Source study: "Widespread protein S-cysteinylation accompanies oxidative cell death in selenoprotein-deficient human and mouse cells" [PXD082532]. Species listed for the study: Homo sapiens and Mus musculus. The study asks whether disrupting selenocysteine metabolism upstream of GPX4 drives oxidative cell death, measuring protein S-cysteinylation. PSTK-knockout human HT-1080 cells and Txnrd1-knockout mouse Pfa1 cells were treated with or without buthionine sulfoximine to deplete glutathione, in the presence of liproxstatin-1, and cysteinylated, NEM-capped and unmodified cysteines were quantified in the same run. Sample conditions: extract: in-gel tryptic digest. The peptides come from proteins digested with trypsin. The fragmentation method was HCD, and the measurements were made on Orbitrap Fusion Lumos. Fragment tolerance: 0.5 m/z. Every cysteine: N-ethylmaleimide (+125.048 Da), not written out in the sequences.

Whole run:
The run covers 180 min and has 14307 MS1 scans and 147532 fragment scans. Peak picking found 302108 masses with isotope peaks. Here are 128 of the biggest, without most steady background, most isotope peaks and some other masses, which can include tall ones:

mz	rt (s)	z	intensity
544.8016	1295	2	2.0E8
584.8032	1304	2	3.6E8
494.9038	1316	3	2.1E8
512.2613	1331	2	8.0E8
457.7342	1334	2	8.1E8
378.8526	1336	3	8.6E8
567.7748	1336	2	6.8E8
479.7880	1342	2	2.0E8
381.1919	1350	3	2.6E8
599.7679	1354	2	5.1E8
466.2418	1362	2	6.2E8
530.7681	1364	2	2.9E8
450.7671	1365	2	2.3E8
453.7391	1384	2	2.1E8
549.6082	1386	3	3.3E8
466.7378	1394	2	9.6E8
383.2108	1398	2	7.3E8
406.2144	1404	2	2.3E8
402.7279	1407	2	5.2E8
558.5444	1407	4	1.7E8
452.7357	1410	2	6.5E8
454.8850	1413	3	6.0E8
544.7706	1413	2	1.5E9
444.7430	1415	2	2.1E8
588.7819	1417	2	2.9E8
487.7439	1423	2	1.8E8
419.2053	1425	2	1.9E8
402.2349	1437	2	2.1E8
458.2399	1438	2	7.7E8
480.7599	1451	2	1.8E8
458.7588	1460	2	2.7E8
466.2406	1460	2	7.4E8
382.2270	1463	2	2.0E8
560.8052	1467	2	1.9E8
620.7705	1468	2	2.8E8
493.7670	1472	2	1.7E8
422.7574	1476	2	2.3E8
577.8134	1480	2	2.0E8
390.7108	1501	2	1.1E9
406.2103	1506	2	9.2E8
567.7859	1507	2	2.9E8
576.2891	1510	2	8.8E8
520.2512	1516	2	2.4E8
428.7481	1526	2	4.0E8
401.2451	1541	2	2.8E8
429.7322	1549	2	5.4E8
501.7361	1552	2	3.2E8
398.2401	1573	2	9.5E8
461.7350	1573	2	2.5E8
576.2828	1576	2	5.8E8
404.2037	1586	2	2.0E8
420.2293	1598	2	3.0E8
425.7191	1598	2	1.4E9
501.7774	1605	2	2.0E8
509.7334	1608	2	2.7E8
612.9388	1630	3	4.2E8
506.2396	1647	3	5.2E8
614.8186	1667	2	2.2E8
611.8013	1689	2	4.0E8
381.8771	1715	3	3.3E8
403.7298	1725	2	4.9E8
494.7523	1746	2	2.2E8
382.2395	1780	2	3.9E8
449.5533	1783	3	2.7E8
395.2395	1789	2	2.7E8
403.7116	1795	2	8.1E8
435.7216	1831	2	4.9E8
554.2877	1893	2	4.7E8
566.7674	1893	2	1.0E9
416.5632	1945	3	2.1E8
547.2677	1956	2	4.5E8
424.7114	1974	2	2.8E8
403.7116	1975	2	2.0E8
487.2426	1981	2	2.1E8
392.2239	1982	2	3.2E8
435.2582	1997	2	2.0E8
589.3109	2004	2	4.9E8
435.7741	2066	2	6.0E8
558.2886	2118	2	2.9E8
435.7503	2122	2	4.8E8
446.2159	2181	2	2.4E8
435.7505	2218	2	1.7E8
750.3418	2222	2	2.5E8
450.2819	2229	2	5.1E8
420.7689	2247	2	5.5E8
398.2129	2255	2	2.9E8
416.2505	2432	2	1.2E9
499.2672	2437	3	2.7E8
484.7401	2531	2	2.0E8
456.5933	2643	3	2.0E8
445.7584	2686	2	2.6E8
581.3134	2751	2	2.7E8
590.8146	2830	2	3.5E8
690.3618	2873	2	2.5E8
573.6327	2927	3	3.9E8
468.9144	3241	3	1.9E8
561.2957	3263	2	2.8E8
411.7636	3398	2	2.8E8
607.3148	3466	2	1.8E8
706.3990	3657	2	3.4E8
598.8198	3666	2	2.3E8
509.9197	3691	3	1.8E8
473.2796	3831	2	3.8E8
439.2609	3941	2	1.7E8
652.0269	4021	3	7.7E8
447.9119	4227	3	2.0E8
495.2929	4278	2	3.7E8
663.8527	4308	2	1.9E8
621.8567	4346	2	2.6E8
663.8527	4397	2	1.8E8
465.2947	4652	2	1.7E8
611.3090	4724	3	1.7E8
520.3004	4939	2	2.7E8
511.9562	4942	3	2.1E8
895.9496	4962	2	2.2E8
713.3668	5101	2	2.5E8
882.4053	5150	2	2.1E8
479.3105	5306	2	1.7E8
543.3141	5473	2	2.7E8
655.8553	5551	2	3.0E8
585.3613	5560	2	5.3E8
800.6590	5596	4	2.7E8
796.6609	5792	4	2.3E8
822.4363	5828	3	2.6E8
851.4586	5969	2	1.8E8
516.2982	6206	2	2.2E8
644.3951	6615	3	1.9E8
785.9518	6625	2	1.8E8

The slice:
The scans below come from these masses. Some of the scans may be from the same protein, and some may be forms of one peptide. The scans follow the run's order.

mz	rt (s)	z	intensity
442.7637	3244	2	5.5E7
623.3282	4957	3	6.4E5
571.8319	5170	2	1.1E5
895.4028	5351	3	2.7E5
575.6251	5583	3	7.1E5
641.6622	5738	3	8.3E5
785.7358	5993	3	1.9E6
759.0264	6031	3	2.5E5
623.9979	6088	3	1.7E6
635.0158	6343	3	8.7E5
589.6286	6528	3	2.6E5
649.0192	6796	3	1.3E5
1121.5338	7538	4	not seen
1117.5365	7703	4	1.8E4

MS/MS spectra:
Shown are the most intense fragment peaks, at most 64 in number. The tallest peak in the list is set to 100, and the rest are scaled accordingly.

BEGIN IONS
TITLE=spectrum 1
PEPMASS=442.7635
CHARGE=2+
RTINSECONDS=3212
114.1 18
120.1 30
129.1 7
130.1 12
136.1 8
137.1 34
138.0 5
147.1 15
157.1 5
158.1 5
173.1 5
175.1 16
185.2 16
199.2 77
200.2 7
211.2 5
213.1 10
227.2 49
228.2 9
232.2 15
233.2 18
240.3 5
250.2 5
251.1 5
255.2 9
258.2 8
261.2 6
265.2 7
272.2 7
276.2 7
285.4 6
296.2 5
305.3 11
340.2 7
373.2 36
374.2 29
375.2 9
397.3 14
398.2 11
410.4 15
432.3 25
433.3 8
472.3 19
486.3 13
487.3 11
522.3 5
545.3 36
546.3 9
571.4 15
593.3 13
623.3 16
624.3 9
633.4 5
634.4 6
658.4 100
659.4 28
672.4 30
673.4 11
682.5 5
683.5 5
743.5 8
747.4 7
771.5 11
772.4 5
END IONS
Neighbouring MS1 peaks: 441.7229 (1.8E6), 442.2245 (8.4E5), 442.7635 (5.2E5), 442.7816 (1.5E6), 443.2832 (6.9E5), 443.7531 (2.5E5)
Annotation:
m/z 114.1: b1
m/z 129.1: y1-H2O
m/z 130.1: y1-NH3
m/z 147.1: y1
m/z 199.2: a2
m/z 227.2: b2
m/z 261.2: y2
m/z 374.2: y3
m/z 375.2: y3+i
m/z 658.4: y6
m/z 659.4: y6+i
m/z 771.5: y7
m/z 772.4: y7+i
Peptide: [+26.0157]-SINGLINK, probability 65%; IIWPLDK, probability 10%; LLLCVAK, probability 5%; another sequence or form, probability 20%
From: Pre-mRNA-splicing factor CWC22 homolog (CWC22, Q9HCG8, Homo sapiens), if the peptide is right

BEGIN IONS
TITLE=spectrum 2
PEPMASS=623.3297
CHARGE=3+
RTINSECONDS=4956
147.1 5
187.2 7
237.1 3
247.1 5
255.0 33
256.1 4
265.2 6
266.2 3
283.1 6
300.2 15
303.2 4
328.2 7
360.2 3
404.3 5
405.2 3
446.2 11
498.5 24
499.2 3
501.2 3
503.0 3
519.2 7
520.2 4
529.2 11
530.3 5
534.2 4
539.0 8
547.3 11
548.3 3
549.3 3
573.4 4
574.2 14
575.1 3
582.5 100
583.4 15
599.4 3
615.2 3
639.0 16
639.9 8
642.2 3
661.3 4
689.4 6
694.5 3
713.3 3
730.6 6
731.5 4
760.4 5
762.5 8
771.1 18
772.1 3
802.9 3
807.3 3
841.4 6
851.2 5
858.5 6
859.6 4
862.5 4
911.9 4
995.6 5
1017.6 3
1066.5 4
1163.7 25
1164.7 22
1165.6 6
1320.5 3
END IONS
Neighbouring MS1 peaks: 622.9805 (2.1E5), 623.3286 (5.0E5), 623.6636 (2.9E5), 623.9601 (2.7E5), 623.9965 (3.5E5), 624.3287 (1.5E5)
Annotation:
m/z 147.1: y1
m/z 300.2: a2
m/z 303.2: y3
m/z 328.2: b2
m/z 404.3: y4
m/z 498.5: y9^2
m/z 547.3: y15^3
m/z 574.2: b4-H2O
m/z 575.1: b4-H2O+i
m/z 582.5: y11^2
m/z 599.4: y6-NH3
m/z 639.0: y12^2
m/z 689.4: y13^2
m/z 730.6: y7
m/z 771.1: y14^2
m/z 858.5: y8
m/z 995.6: y9
m/z 1066.5: y10
m/z 1163.7: y11
m/z 1164.7: y11+i
Peptide: CVYTIPAHQNLVTGVK, probability 99%
From: U4/U6 small nuclear ribonucleoprotein Prp4 (PRPF4, O43172, Homo sapiens)

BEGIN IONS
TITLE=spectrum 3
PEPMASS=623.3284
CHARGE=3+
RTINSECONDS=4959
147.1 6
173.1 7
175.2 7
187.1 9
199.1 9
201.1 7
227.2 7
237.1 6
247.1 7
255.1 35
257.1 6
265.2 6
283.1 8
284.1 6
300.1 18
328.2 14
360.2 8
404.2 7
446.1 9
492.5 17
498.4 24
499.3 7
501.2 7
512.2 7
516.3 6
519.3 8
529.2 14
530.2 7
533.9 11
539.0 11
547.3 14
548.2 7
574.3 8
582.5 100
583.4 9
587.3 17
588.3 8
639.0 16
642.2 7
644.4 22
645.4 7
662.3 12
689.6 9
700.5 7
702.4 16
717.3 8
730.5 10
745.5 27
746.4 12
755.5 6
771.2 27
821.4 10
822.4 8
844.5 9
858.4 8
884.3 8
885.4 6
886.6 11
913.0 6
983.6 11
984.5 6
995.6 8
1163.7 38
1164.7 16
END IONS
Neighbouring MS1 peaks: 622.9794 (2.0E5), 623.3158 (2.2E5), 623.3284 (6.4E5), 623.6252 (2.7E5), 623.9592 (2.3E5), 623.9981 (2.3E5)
Same precursor as scan 2 and at about the same time. Recurring here: that scan's y8, y9, y9^2, y11, y11^2, y12^2, y13^2 and y14^2.
Annotation:
m/z 147.1: y1
m/z 201.1: a1
m/z 300.1: a2
m/z 328.2: b2
m/z 404.2: y4
m/z 498.4: y9^2
m/z 533.9: y10^2
m/z 574.3: b4-H2O
m/z 582.5: y11^2
m/z 639.0: y12^2
m/z 689.6: y13^2
m/z 730.5: y7
m/z 771.2: y14^2
m/z 858.4: y8
m/z 995.6: y9
m/z 1163.7: y11
m/z 1164.7: y11+i
Peptide: CVYTIPAHQNLVTGVK, probability 99%
From: U4/U6 small nuclear ribonucleoprotein Prp4 (PRPF4, O43172, Homo sapiens)

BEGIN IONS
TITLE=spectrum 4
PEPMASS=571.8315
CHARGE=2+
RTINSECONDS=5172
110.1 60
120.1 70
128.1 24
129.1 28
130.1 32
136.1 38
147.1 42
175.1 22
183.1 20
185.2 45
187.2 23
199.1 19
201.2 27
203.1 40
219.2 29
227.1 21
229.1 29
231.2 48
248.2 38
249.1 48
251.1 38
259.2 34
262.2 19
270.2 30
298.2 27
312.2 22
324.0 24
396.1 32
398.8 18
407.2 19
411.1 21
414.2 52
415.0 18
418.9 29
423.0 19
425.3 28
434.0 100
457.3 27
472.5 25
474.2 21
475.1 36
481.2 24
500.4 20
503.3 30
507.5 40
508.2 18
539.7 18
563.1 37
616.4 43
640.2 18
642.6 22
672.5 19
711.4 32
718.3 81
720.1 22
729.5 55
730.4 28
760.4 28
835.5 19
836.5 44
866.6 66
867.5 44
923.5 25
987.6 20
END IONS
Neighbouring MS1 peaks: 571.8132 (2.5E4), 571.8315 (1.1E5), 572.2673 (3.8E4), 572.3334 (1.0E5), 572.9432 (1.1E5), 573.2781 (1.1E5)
Annotation:
m/z 110.1: immonium H
m/z 120.1: immonium F
m/z 129.1: y1-H2O
m/z 130.1: b1
m/z 147.1: y1
m/z 248.2: y2
m/z 249.1: a2
m/z 259.2: b2-H2O
m/z 396.1: b3-H2O
m/z 414.2: b3
m/z 415.0: b3+i
m/z 434.0: y8^2
m/z 503.3: y5
m/z 507.5: y9^2
m/z 563.1: precursor-H2O^2
m/z 616.4: y6
m/z 640.2: b5
m/z 711.4: b6
m/z 729.5: y7
m/z 730.4: y7+i
m/z 866.6: y8
m/z 867.5: y8+i
Peptide: [+42.0106]-SFHILAIATK, probability 70%; another sequence or form, probability 30%
From: Nucleoporin SEH1 (SEH1L, Q96EE3, Homo sapiens), if the peptide is right

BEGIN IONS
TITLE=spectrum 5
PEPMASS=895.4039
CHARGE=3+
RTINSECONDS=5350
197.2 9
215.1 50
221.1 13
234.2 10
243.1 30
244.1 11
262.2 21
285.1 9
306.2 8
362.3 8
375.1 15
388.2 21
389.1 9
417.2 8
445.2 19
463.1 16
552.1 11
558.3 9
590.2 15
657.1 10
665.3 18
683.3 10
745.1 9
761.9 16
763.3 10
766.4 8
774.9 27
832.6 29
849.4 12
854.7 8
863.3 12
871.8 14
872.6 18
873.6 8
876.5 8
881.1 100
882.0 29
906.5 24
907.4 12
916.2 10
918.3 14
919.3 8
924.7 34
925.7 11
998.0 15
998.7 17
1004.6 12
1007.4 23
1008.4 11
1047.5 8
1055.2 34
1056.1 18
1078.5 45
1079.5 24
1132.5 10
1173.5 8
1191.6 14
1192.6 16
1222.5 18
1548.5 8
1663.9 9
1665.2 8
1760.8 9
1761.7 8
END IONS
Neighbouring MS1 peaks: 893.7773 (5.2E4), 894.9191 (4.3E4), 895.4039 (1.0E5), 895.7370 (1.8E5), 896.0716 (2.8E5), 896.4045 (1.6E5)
Annotation:
m/z 215.1: a2
m/z 243.1: b2
m/z 375.1: y2
m/z 388.2: b3-H2O
m/z 445.2: b4-H2O
m/z 463.1: b4
m/z 558.3: b5-H2O
m/z 590.2: y4
m/z 774.9: y14^2
m/z 832.6: y15^2
m/z 849.4: y7
m/z 871.8: y16-H2O^2
m/z 881.1: y16^2
m/z 906.5: y8 or b8-H2O
m/z 918.3: b17^2
m/z 924.7: y17^2
m/z 998.0: y18^2
m/z 1007.4: y9
m/z 1008.4: y9+i
m/z 1055.2: y19^2
m/z 1078.5: y10
m/z 1079.5: y10+i
m/z 1173.5: y11-H2O
m/z 1191.6: y11
m/z 1548.5: y14
m/z 1663.9: y15
m/z 1760.8: y16
m/z 1761.7: y16+i
Peptide: EIYGINFSPN[+0.9840]GYHIATGSGDNTCK, probability 90%
From: U4/U6 small nuclear ribonucleoprotein Prp4 (PRPF4, O43172, Homo sapiens)

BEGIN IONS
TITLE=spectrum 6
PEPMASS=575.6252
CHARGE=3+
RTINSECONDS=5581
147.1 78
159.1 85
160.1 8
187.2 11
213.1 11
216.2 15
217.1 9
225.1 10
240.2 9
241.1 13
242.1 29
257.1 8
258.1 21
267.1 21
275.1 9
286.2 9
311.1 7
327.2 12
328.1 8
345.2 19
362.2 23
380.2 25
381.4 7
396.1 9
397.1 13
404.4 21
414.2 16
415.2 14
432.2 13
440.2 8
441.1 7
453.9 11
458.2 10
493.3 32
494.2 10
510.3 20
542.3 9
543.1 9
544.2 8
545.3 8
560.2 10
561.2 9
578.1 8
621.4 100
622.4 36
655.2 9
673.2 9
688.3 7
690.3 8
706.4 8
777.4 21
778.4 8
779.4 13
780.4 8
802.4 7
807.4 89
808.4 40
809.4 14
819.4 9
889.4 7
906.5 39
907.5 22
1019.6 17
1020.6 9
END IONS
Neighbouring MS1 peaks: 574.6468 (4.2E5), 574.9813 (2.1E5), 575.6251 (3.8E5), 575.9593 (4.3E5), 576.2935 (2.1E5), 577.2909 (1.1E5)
Annotation:
m/z 147.1: y1
m/z 159.1: immonium W
m/z 257.1: y2-H2O
m/z 258.1: y2-NH3
m/z 267.1: b2
m/z 275.1: y2
m/z 311.1: b5^2
m/z 345.2: y3-NH3
m/z 362.2: y3
m/z 380.2: b3
m/z 381.4: b3+i
m/z 404.4: b6^2
m/z 453.9: b7^2
m/z 493.3: b4
m/z 494.2: b4+i
m/z 510.3: b8^2
m/z 560.2: y5-H2O
m/z 578.1: y5
m/z 621.4: b5
m/z 622.4: b5+i
m/z 688.3: y6-H2O
m/z 706.4: y6
m/z 802.4: y7-NH3
m/z 807.4: b6
m/z 808.4: b6+i
m/z 819.4: y7
m/z 889.4: b7-NH3
m/z 906.5: b7
m/z 907.5: b7+i
m/z 1019.6: b8
m/z 1020.6: b8+i
Peptide: HEILQWVLQTDSQQ, probability 99%
From: Leucine-rich repeat-containing protein 59 (LRRC59, Q96AG4, Homo sapiens)

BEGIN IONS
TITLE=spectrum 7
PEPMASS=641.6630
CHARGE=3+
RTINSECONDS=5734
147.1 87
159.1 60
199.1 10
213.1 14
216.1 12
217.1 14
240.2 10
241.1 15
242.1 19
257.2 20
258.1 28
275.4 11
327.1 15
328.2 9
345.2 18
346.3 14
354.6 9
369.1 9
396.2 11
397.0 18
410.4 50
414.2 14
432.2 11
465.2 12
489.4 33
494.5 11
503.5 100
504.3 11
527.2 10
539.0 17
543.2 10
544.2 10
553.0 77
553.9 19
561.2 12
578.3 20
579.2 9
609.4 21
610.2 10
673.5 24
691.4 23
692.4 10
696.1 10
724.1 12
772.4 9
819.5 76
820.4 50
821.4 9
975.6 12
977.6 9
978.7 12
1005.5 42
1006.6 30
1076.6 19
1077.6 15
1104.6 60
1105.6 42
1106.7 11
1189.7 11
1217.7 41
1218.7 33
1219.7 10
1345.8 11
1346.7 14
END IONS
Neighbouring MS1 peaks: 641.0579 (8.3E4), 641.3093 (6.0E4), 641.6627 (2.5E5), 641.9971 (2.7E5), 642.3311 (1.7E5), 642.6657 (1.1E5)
Annotation:
m/z 147.1: y1
m/z 159.1: immonium W
m/z 199.1: b1
m/z 257.2: y2-H2O
m/z 258.1: y2-NH3
m/z 345.2: y3-NH3
m/z 410.4: b6^2
m/z 465.2: b3
m/z 494.5: b7-H2O^2
m/z 503.5: b7^2
m/z 553.0: b8^2
m/z 561.2: y5-NH3
m/z 578.3: y5 or b4
m/z 609.4: b9^2
m/z 673.5: b10^2 or b5-H2O
m/z 691.4: b5
m/z 692.4: b5+i
m/z 724.1: b11^2
m/z 772.4: b12-H2O^2
m/z 819.5: b6 or y7
m/z 1005.5: b7
m/z 1006.6: b7+i
m/z 1104.6: y9 or b8
m/z 1217.7: b9
m/z 1218.7: b9+i
m/z 1345.8: y11 or b10
Peptide: [+42.0106]-RHEILQWVLQTDSQQ, probability 50%; another sequence or form, probability 50%
From: Leucine-rich repeat-containing protein 59 (LRRC59, Q96AG4, Homo sapiens), if the peptide is right

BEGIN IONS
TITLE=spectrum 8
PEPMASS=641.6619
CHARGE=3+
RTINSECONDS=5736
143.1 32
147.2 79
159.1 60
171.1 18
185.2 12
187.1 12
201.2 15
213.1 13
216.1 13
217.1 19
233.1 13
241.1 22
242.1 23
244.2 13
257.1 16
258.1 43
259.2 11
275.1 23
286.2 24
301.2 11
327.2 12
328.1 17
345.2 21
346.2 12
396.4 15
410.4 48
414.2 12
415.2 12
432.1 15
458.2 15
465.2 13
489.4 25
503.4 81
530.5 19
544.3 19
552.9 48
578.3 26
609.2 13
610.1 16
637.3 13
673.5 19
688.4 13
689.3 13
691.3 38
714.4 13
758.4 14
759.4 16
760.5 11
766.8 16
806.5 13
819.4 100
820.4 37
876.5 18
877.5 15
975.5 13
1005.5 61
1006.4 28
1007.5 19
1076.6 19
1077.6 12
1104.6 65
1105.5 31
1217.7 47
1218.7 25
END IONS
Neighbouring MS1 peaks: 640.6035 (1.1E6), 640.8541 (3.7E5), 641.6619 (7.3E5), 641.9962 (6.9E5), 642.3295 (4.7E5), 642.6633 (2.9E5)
Against scan 6, this peptide measures about 198.11 Da heavier. Recurring here: that scan's y1 and y2. Moved by the same mass, divided by the ion's charge: that scan's b2 to 465.2 (b3 here), b4 to 691.3 (b5 here), b5^2 to 410.4 (b6^2 here), b6 to 1005.5 (b7 here), b6^2 to 503.4 (b7^2 here).
Annotation:
m/z 147.2: y1
m/z 159.1: immonium W
m/z 171.1: a1
m/z 233.1: b3^2
m/z 257.1: y2-H2O
m/z 258.1: y2-NH3
m/z 275.1: y2
m/z 345.2: y3-NH3
m/z 410.4: b6^2
m/z 465.2: b3
m/z 503.4: b7^2
m/z 552.9: b8^2
m/z 578.3: b4 or y5
m/z 673.5: b10^2
m/z 689.3: y6-NH3
m/z 691.3: b5
m/z 819.4: y7 or b6
m/z 1005.5: b7
m/z 1006.4: b7+i
m/z 1104.6: b8 or y9
m/z 1217.7: b9
m/z 1218.7: b9+i
Peptide: [+42.0106]-RHEILQWVLQTDSQQ, probability 65%; another sequence or form, probability 35%
From: Leucine-rich repeat-containing protein 59 (LRRC59, Q96AG4, Homo sapiens), if the peptide is right

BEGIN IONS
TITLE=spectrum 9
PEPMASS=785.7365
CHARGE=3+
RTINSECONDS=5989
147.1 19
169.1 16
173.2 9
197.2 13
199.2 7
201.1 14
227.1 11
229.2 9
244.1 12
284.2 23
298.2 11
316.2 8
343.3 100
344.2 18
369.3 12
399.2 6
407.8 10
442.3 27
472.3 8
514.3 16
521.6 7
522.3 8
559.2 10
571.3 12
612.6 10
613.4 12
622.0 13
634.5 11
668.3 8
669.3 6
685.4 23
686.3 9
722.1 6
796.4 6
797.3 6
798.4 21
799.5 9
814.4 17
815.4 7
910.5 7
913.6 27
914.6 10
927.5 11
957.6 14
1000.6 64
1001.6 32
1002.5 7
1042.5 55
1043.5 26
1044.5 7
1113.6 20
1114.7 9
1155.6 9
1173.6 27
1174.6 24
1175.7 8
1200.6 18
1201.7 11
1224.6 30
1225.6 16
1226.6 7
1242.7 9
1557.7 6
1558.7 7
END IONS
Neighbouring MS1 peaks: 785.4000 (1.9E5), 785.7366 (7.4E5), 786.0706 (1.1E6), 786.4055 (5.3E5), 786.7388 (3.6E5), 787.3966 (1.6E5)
Annotation: none
Peptide: no reliable match

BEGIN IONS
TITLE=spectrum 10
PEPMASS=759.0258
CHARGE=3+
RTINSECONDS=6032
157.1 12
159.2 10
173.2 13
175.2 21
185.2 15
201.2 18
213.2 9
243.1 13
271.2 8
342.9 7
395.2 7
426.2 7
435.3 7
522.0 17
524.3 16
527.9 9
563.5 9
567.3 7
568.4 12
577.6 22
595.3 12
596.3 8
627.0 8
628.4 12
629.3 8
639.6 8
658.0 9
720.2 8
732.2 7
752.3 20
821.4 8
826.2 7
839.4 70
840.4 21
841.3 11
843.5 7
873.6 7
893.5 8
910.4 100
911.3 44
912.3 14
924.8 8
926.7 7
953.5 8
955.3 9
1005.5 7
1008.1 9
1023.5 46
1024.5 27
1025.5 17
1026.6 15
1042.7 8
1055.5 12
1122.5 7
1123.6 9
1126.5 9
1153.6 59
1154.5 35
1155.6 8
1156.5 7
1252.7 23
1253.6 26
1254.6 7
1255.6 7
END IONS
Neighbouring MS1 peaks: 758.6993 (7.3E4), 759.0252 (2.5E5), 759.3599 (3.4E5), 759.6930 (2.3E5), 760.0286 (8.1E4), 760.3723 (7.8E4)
Annotation:
m/z 157.1: y1-H2O
m/z 159.2: immonium W
m/z 173.2: a2
m/z 175.2: y1
m/z 201.2: b2
m/z 524.3: y4
m/z 567.3: a5
m/z 568.4: b10-H2O^2
m/z 577.6: b10^2
m/z 595.3: b5
m/z 627.0: b11^2
m/z 752.3: y5
m/z 839.4: y6
m/z 840.4: y6+i
m/z 893.5: y7-NH3
m/z 910.4: y7
m/z 911.3: y7+i
m/z 1005.5: y8-H2O
m/z 1023.5: y8
m/z 1024.5: y8+i
m/z 1122.5: y9
m/z 1153.6: b10
m/z 1154.5: b10+i
m/z 1252.7: b11
Peptide: VTWAHPEFGQVLASCSFDR, probability 99%
From: Nucleoporin SEH1 (SEH1L, Q96EE3, Homo sapiens)

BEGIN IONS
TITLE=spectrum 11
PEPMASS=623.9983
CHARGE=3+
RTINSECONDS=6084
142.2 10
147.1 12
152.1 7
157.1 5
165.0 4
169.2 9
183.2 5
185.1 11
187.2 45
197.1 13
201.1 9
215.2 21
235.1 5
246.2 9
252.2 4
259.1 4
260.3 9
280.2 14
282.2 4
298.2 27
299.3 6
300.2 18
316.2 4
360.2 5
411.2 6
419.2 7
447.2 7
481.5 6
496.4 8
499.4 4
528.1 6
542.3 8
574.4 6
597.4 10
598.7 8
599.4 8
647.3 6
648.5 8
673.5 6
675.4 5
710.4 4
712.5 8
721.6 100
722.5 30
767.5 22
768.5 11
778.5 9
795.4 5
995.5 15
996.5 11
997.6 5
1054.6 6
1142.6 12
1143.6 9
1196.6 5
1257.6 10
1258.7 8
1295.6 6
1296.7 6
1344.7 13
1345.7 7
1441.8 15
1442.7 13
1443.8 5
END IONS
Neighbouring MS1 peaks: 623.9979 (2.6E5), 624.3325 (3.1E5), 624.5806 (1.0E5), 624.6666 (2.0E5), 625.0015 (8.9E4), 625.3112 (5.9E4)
Annotation:
m/z 147.1: y1
m/z 187.2: a2
m/z 197.1: b2-H2O
m/z 215.2: b2
m/z 246.2: y2
m/z 298.2: b3-H2O
m/z 316.2: b3
m/z 411.2: b4-H2O
m/z 496.4: y4
m/z 597.4: y5
m/z 712.5: y12-H2O^2
m/z 721.6: y12^2
m/z 767.5: y7
m/z 768.5: y7+i
m/z 995.5: y8
m/z 996.5: y8+i
m/z 1142.6: y9
m/z 1143.6: y9+i
m/z 1257.6: y10
m/z 1258.7: y10+i
m/z 1344.7: y11
m/z 1345.7: y11+i
m/z 1441.8: y12
m/z 1442.7: y12+i
Peptide: LTTLPSDFCGLTHLVK, probability 99%
From: Leucine-rich repeat-containing protein 59 (LRRC59, Q96AG4, Homo sapiens)

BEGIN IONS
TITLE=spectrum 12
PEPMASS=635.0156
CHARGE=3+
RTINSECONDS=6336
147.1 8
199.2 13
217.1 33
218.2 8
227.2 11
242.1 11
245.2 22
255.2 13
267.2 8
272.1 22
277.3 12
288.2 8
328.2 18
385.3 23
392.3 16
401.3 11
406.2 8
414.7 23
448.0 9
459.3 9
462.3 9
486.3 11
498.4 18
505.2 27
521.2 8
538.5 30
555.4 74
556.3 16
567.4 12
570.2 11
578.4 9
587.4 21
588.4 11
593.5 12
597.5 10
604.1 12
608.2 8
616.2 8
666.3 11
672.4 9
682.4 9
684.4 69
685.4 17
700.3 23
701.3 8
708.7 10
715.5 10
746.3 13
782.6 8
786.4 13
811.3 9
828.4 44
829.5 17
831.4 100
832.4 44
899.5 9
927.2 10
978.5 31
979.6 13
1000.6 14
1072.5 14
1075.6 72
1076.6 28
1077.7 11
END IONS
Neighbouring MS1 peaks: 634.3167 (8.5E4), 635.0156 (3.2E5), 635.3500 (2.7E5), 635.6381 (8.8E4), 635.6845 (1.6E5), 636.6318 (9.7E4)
Annotation:
m/z 272.1: y2
m/z 385.3: y3
m/z 414.7: b7^2
m/z 486.3: b4
m/z 498.4: y4
m/z 538.5: y9^2
m/z 555.4: y5
m/z 556.3: y5+i
m/z 587.4: b5
m/z 672.4: a6
m/z 682.4: b6-H2O
m/z 684.4: y6
m/z 685.4: y6+i
m/z 700.3: b6
m/z 701.3: b6+i
m/z 828.4: b7
m/z 829.5: b7+i
m/z 831.4: y7
m/z 832.4: y7+i
m/z 978.5: y8
m/z 979.6: y8+i
m/z 1072.5: b9
m/z 1075.6: y9
m/z 1076.6: y9+i
Peptide: LKDETLQPFFEGLLPR, probability 99%
From: Pre-mRNA-splicing factor CWC22 homolog (CWC22, Q9HCG8, Homo sapiens)

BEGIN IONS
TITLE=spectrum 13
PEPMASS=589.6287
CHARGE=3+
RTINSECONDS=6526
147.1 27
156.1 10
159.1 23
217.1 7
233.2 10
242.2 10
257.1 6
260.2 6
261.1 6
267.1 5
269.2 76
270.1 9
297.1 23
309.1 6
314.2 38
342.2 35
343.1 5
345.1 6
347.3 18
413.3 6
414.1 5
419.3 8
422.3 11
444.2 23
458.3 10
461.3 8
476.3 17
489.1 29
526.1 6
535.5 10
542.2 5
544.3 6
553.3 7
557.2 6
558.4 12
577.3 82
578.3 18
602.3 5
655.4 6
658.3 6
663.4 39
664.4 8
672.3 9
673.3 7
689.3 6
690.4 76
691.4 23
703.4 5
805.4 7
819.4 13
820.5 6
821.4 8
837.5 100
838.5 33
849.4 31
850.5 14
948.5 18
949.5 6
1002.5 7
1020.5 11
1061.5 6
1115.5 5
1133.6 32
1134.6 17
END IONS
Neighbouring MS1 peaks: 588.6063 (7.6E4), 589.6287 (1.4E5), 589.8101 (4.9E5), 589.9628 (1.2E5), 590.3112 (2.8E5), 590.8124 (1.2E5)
Compared with scan 6, this peptide measures about 42.01 Da heavier. Shared peaks include that scan's y1, y5 and y7. Moved by the same mass: that scan's b2 to 309.1, b3 to 422.3, b5 to 663.4, b6 to 849.4, b7 to 948.5.
Annotation:
m/z 147.1: y1
m/z 159.1: immonium W
m/z 257.1: y2-H2O
m/z 309.1: b2
m/z 345.1: y3-NH3
m/z 422.3: b3
m/z 578.3: y5
m/z 663.4: b5
m/z 664.4: b5+i
m/z 689.3: y6-NH3
m/z 703.4: b11^2
m/z 819.4: y7
m/z 820.5: y7+i
m/z 821.4: a6
m/z 849.4: b6
m/z 850.5: b6+i
m/z 948.5: b7
m/z 949.5: b7+i
m/z 1061.5: b8
Peptide: [+42.0106]-HEILQWVLQTDSQQ, probability 70%; another sequence or form, probability 30%
From: Leucine-rich repeat-containing protein 59 (LRRC59, Q96AG4, Homo sapiens), if the peptide is right

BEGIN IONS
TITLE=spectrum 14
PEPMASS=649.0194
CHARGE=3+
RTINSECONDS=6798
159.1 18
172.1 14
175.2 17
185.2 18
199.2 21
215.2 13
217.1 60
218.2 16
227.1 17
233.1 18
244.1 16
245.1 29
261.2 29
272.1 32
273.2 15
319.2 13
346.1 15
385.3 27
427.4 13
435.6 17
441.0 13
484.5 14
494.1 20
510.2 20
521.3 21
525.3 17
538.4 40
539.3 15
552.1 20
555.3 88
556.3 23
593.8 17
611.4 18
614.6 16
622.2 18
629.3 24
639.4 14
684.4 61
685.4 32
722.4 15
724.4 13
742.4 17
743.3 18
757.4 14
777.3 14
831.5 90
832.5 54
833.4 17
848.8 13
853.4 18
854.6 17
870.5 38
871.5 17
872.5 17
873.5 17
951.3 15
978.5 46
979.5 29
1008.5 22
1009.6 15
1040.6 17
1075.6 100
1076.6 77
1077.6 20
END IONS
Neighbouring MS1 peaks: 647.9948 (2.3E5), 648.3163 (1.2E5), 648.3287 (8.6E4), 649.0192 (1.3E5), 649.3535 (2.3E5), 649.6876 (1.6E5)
Against scan 12, the neutral mass is about 42.01 Da heavier. Shared peaks include scan 12's y2, y3, y5, y6, y7, y8, y9 and y9^2. Moved by the same mass: that scan's b5 to 629.3, b6 to 742.4, b7 to 870.5.
Annotation:
m/z 175.2: y1
m/z 272.1: y2
m/z 385.3: y3
m/z 484.5: b8^2
m/z 510.2: b4-H2O
m/z 538.4: y9^2
m/z 555.3: y5
m/z 556.3: y5+i
m/z 629.3: b5
m/z 684.4: y6
m/z 685.4: y6+i
m/z 724.4: b12^2 or b6-H2O
m/z 742.4: b6
m/z 831.5: y7
m/z 832.5: y7+i
m/z 853.4: b7-NH3
m/z 870.5: b7
m/z 871.5: b7+i
m/z 978.5: y8
m/z 979.5: y8+i
m/z 1075.6: y9
m/z 1076.6: y9+i
Peptide: [+42.0106]-LKDETLQPFFEGLLPR, probability 65%; another sequence or form, probability 35%
From: Pre-mRNA-splicing factor CWC22 homolog (CWC22, Q9HCG8, Homo sapiens), if the peptide is right

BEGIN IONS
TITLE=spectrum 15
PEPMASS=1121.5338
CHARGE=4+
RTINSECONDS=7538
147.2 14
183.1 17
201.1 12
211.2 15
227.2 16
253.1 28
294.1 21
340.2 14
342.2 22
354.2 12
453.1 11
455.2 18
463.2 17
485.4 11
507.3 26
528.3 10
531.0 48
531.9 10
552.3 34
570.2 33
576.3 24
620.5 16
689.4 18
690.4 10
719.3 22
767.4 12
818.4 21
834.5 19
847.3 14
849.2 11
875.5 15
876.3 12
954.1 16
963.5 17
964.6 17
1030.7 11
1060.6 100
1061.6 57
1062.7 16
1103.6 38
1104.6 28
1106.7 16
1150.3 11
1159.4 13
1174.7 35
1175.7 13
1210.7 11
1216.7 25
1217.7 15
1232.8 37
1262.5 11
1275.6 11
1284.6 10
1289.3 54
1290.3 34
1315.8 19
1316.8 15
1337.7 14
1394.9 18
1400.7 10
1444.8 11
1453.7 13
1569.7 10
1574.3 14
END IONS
Annotation:
m/z 147.2: y1
m/z 253.1: b2
m/z 294.1: y2
m/z 463.2: b4
m/z 507.3: y4
m/z 531.0: y9^2
m/z 552.3: b10^2
m/z 576.3: b5
m/z 620.5: y5
m/z 689.4: b6
m/z 690.4: b6+i
m/z 719.3: y6
m/z 818.4: b7
m/z 834.5: y7
m/z 849.2: y14^2
m/z 875.5: b8
m/z 954.1: y16^2
m/z 963.5: y8
m/z 1060.6: y9
m/z 1061.6: y9+i
m/z 1103.6: b10
m/z 1104.6: b10+i
m/z 1150.3: b20-H2O^2
m/z 1159.4: b20^2
m/z 1174.7: y10
m/z 1175.7: y10+i
m/z 1216.7: b11
m/z 1217.7: b11+i
m/z 1232.8: b21^2
m/z 1289.3: b22^2
m/z 1315.8: b12
m/z 1316.8: b12+i
m/z 1337.7: y11
m/z 1444.8: b13
Peptide: DHPIILEGLDLVEEDDQFTHM[+15.9949]LPLEDDYNPEDVLNVFK, probability 99%
From: Pre-mRNA-splicing factor CWC22 homolog (CWC22, Q9HCG8, Homo sapiens)

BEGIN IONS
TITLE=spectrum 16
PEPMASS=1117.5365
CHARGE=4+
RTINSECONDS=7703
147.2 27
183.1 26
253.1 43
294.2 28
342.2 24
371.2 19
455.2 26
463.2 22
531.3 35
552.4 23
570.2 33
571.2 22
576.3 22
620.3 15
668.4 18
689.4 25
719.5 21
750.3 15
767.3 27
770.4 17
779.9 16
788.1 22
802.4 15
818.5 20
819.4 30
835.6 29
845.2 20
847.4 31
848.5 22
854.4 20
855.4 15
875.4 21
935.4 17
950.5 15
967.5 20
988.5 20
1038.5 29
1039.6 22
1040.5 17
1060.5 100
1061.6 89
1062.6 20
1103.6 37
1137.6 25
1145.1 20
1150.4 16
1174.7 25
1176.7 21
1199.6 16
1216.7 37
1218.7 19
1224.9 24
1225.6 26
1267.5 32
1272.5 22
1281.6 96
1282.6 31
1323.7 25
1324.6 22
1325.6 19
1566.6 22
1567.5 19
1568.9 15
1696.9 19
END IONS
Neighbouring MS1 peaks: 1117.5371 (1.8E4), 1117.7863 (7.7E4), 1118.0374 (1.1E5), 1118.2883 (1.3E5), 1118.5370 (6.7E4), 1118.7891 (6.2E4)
Relative to scan 15, the neutral mass is about 15.99 Da lighter. Shared peaks include that scan's b10^2, b11, y1, y2, y5, y6, y9 and y10. Shifted by that mass, divided by the ion's charge: scan 15's b21^2 to 1224.9, b22^2 to 1281.6.
Annotation:
m/z 147.2: y1
m/z 253.1: b2
m/z 294.2: y2
m/z 463.2: b4
m/z 552.4: b10^2
m/z 576.3: b5
m/z 620.3: y5
m/z 689.4: b6
m/z 719.5: y6
m/z 818.5: b7
m/z 845.2: b15^2
m/z 875.4: b8
m/z 988.5: b9
m/z 1060.5: y9
m/z 1103.6: b10
m/z 1174.7: y10
m/z 1216.7: b11
m/z 1224.9: b21^2
m/z 1281.6: b22^2
m/z 1323.7: y22-H2O^2
Peptide: DHPIILEGLDLVEEDDQFTHMLPLEDDYNPEDVLNVFK, probability 99%
From: Pre-mRNA-splicing factor CWC22 homolog (CWC22, Q9HCG8, Homo sapiens)

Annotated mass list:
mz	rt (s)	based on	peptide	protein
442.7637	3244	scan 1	[+26.0157]-SINGLINK (uncertain)	CWC22, if the peptide is right
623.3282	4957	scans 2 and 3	CVYTIPAHQNLVTGVK	PRPF4
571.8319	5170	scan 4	[+42.0106]-SFHILAIATK (uncertain)	SEH1L, if the peptide is right
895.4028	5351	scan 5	EIYGINFSPN[+0.9840]GYHIATGSGDNTCK	PRPF4
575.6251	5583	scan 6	HEILQWVLQTDSQQ	LRRC59
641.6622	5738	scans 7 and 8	[+42.0106]-RHEILQWVLQTDSQQ (uncertain)	LRRC59, if the peptide is right
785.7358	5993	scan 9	unknown	-
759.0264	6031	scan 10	VTWAHPEFGQVLASCSFDR	SEH1L
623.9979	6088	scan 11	LTTLPSDFCGLTHLVK	LRRC59
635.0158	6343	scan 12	LKDETLQPFFEGLLPR	CWC22
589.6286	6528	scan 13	[+42.0106]-HEILQWVLQTDSQQ (uncertain)	LRRC59, if the peptide is right
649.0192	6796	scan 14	[+42.0106]-LKDETLQPFFEGLLPR (uncertain)	CWC22, if the peptide is right
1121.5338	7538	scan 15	DHPIILEGLDLVEEDDQFTHM[+15.9949]LPLEDDYNPEDVLNVFK	CWC22
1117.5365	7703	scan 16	DHPIILEGLDLVEEDDQFTHMLPLEDDYNPEDVLNVFK	CWC22

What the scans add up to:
- Scans 2, 3 and 5: 2 peptides of U4/U6 small nuclear ribonucleoprotein Prp4 (PRPF4, O43172, Homo sapiens). These scans cover residues 409-432 and 441-456 of its 522 residues.
- Scans 6 and 11: 2 peptides of Leucine-rich repeat-containing protein 59 (LRRC59, Q96AG4, Homo sapiens). These scans cover residues 51-66 and 294-307 of its 307 residues. Scans 7, 8 and 13 may belong here too.
- Scans 12, 15 and 16: 2 peptides of Pre-mRNA-splicing factor CWC22 homolog (CWC22, Q9HCG8, Homo sapiens). These scans cover residues 349-386 and 603-618 of its 908 residues. Scans 1 and 14 may belong here too.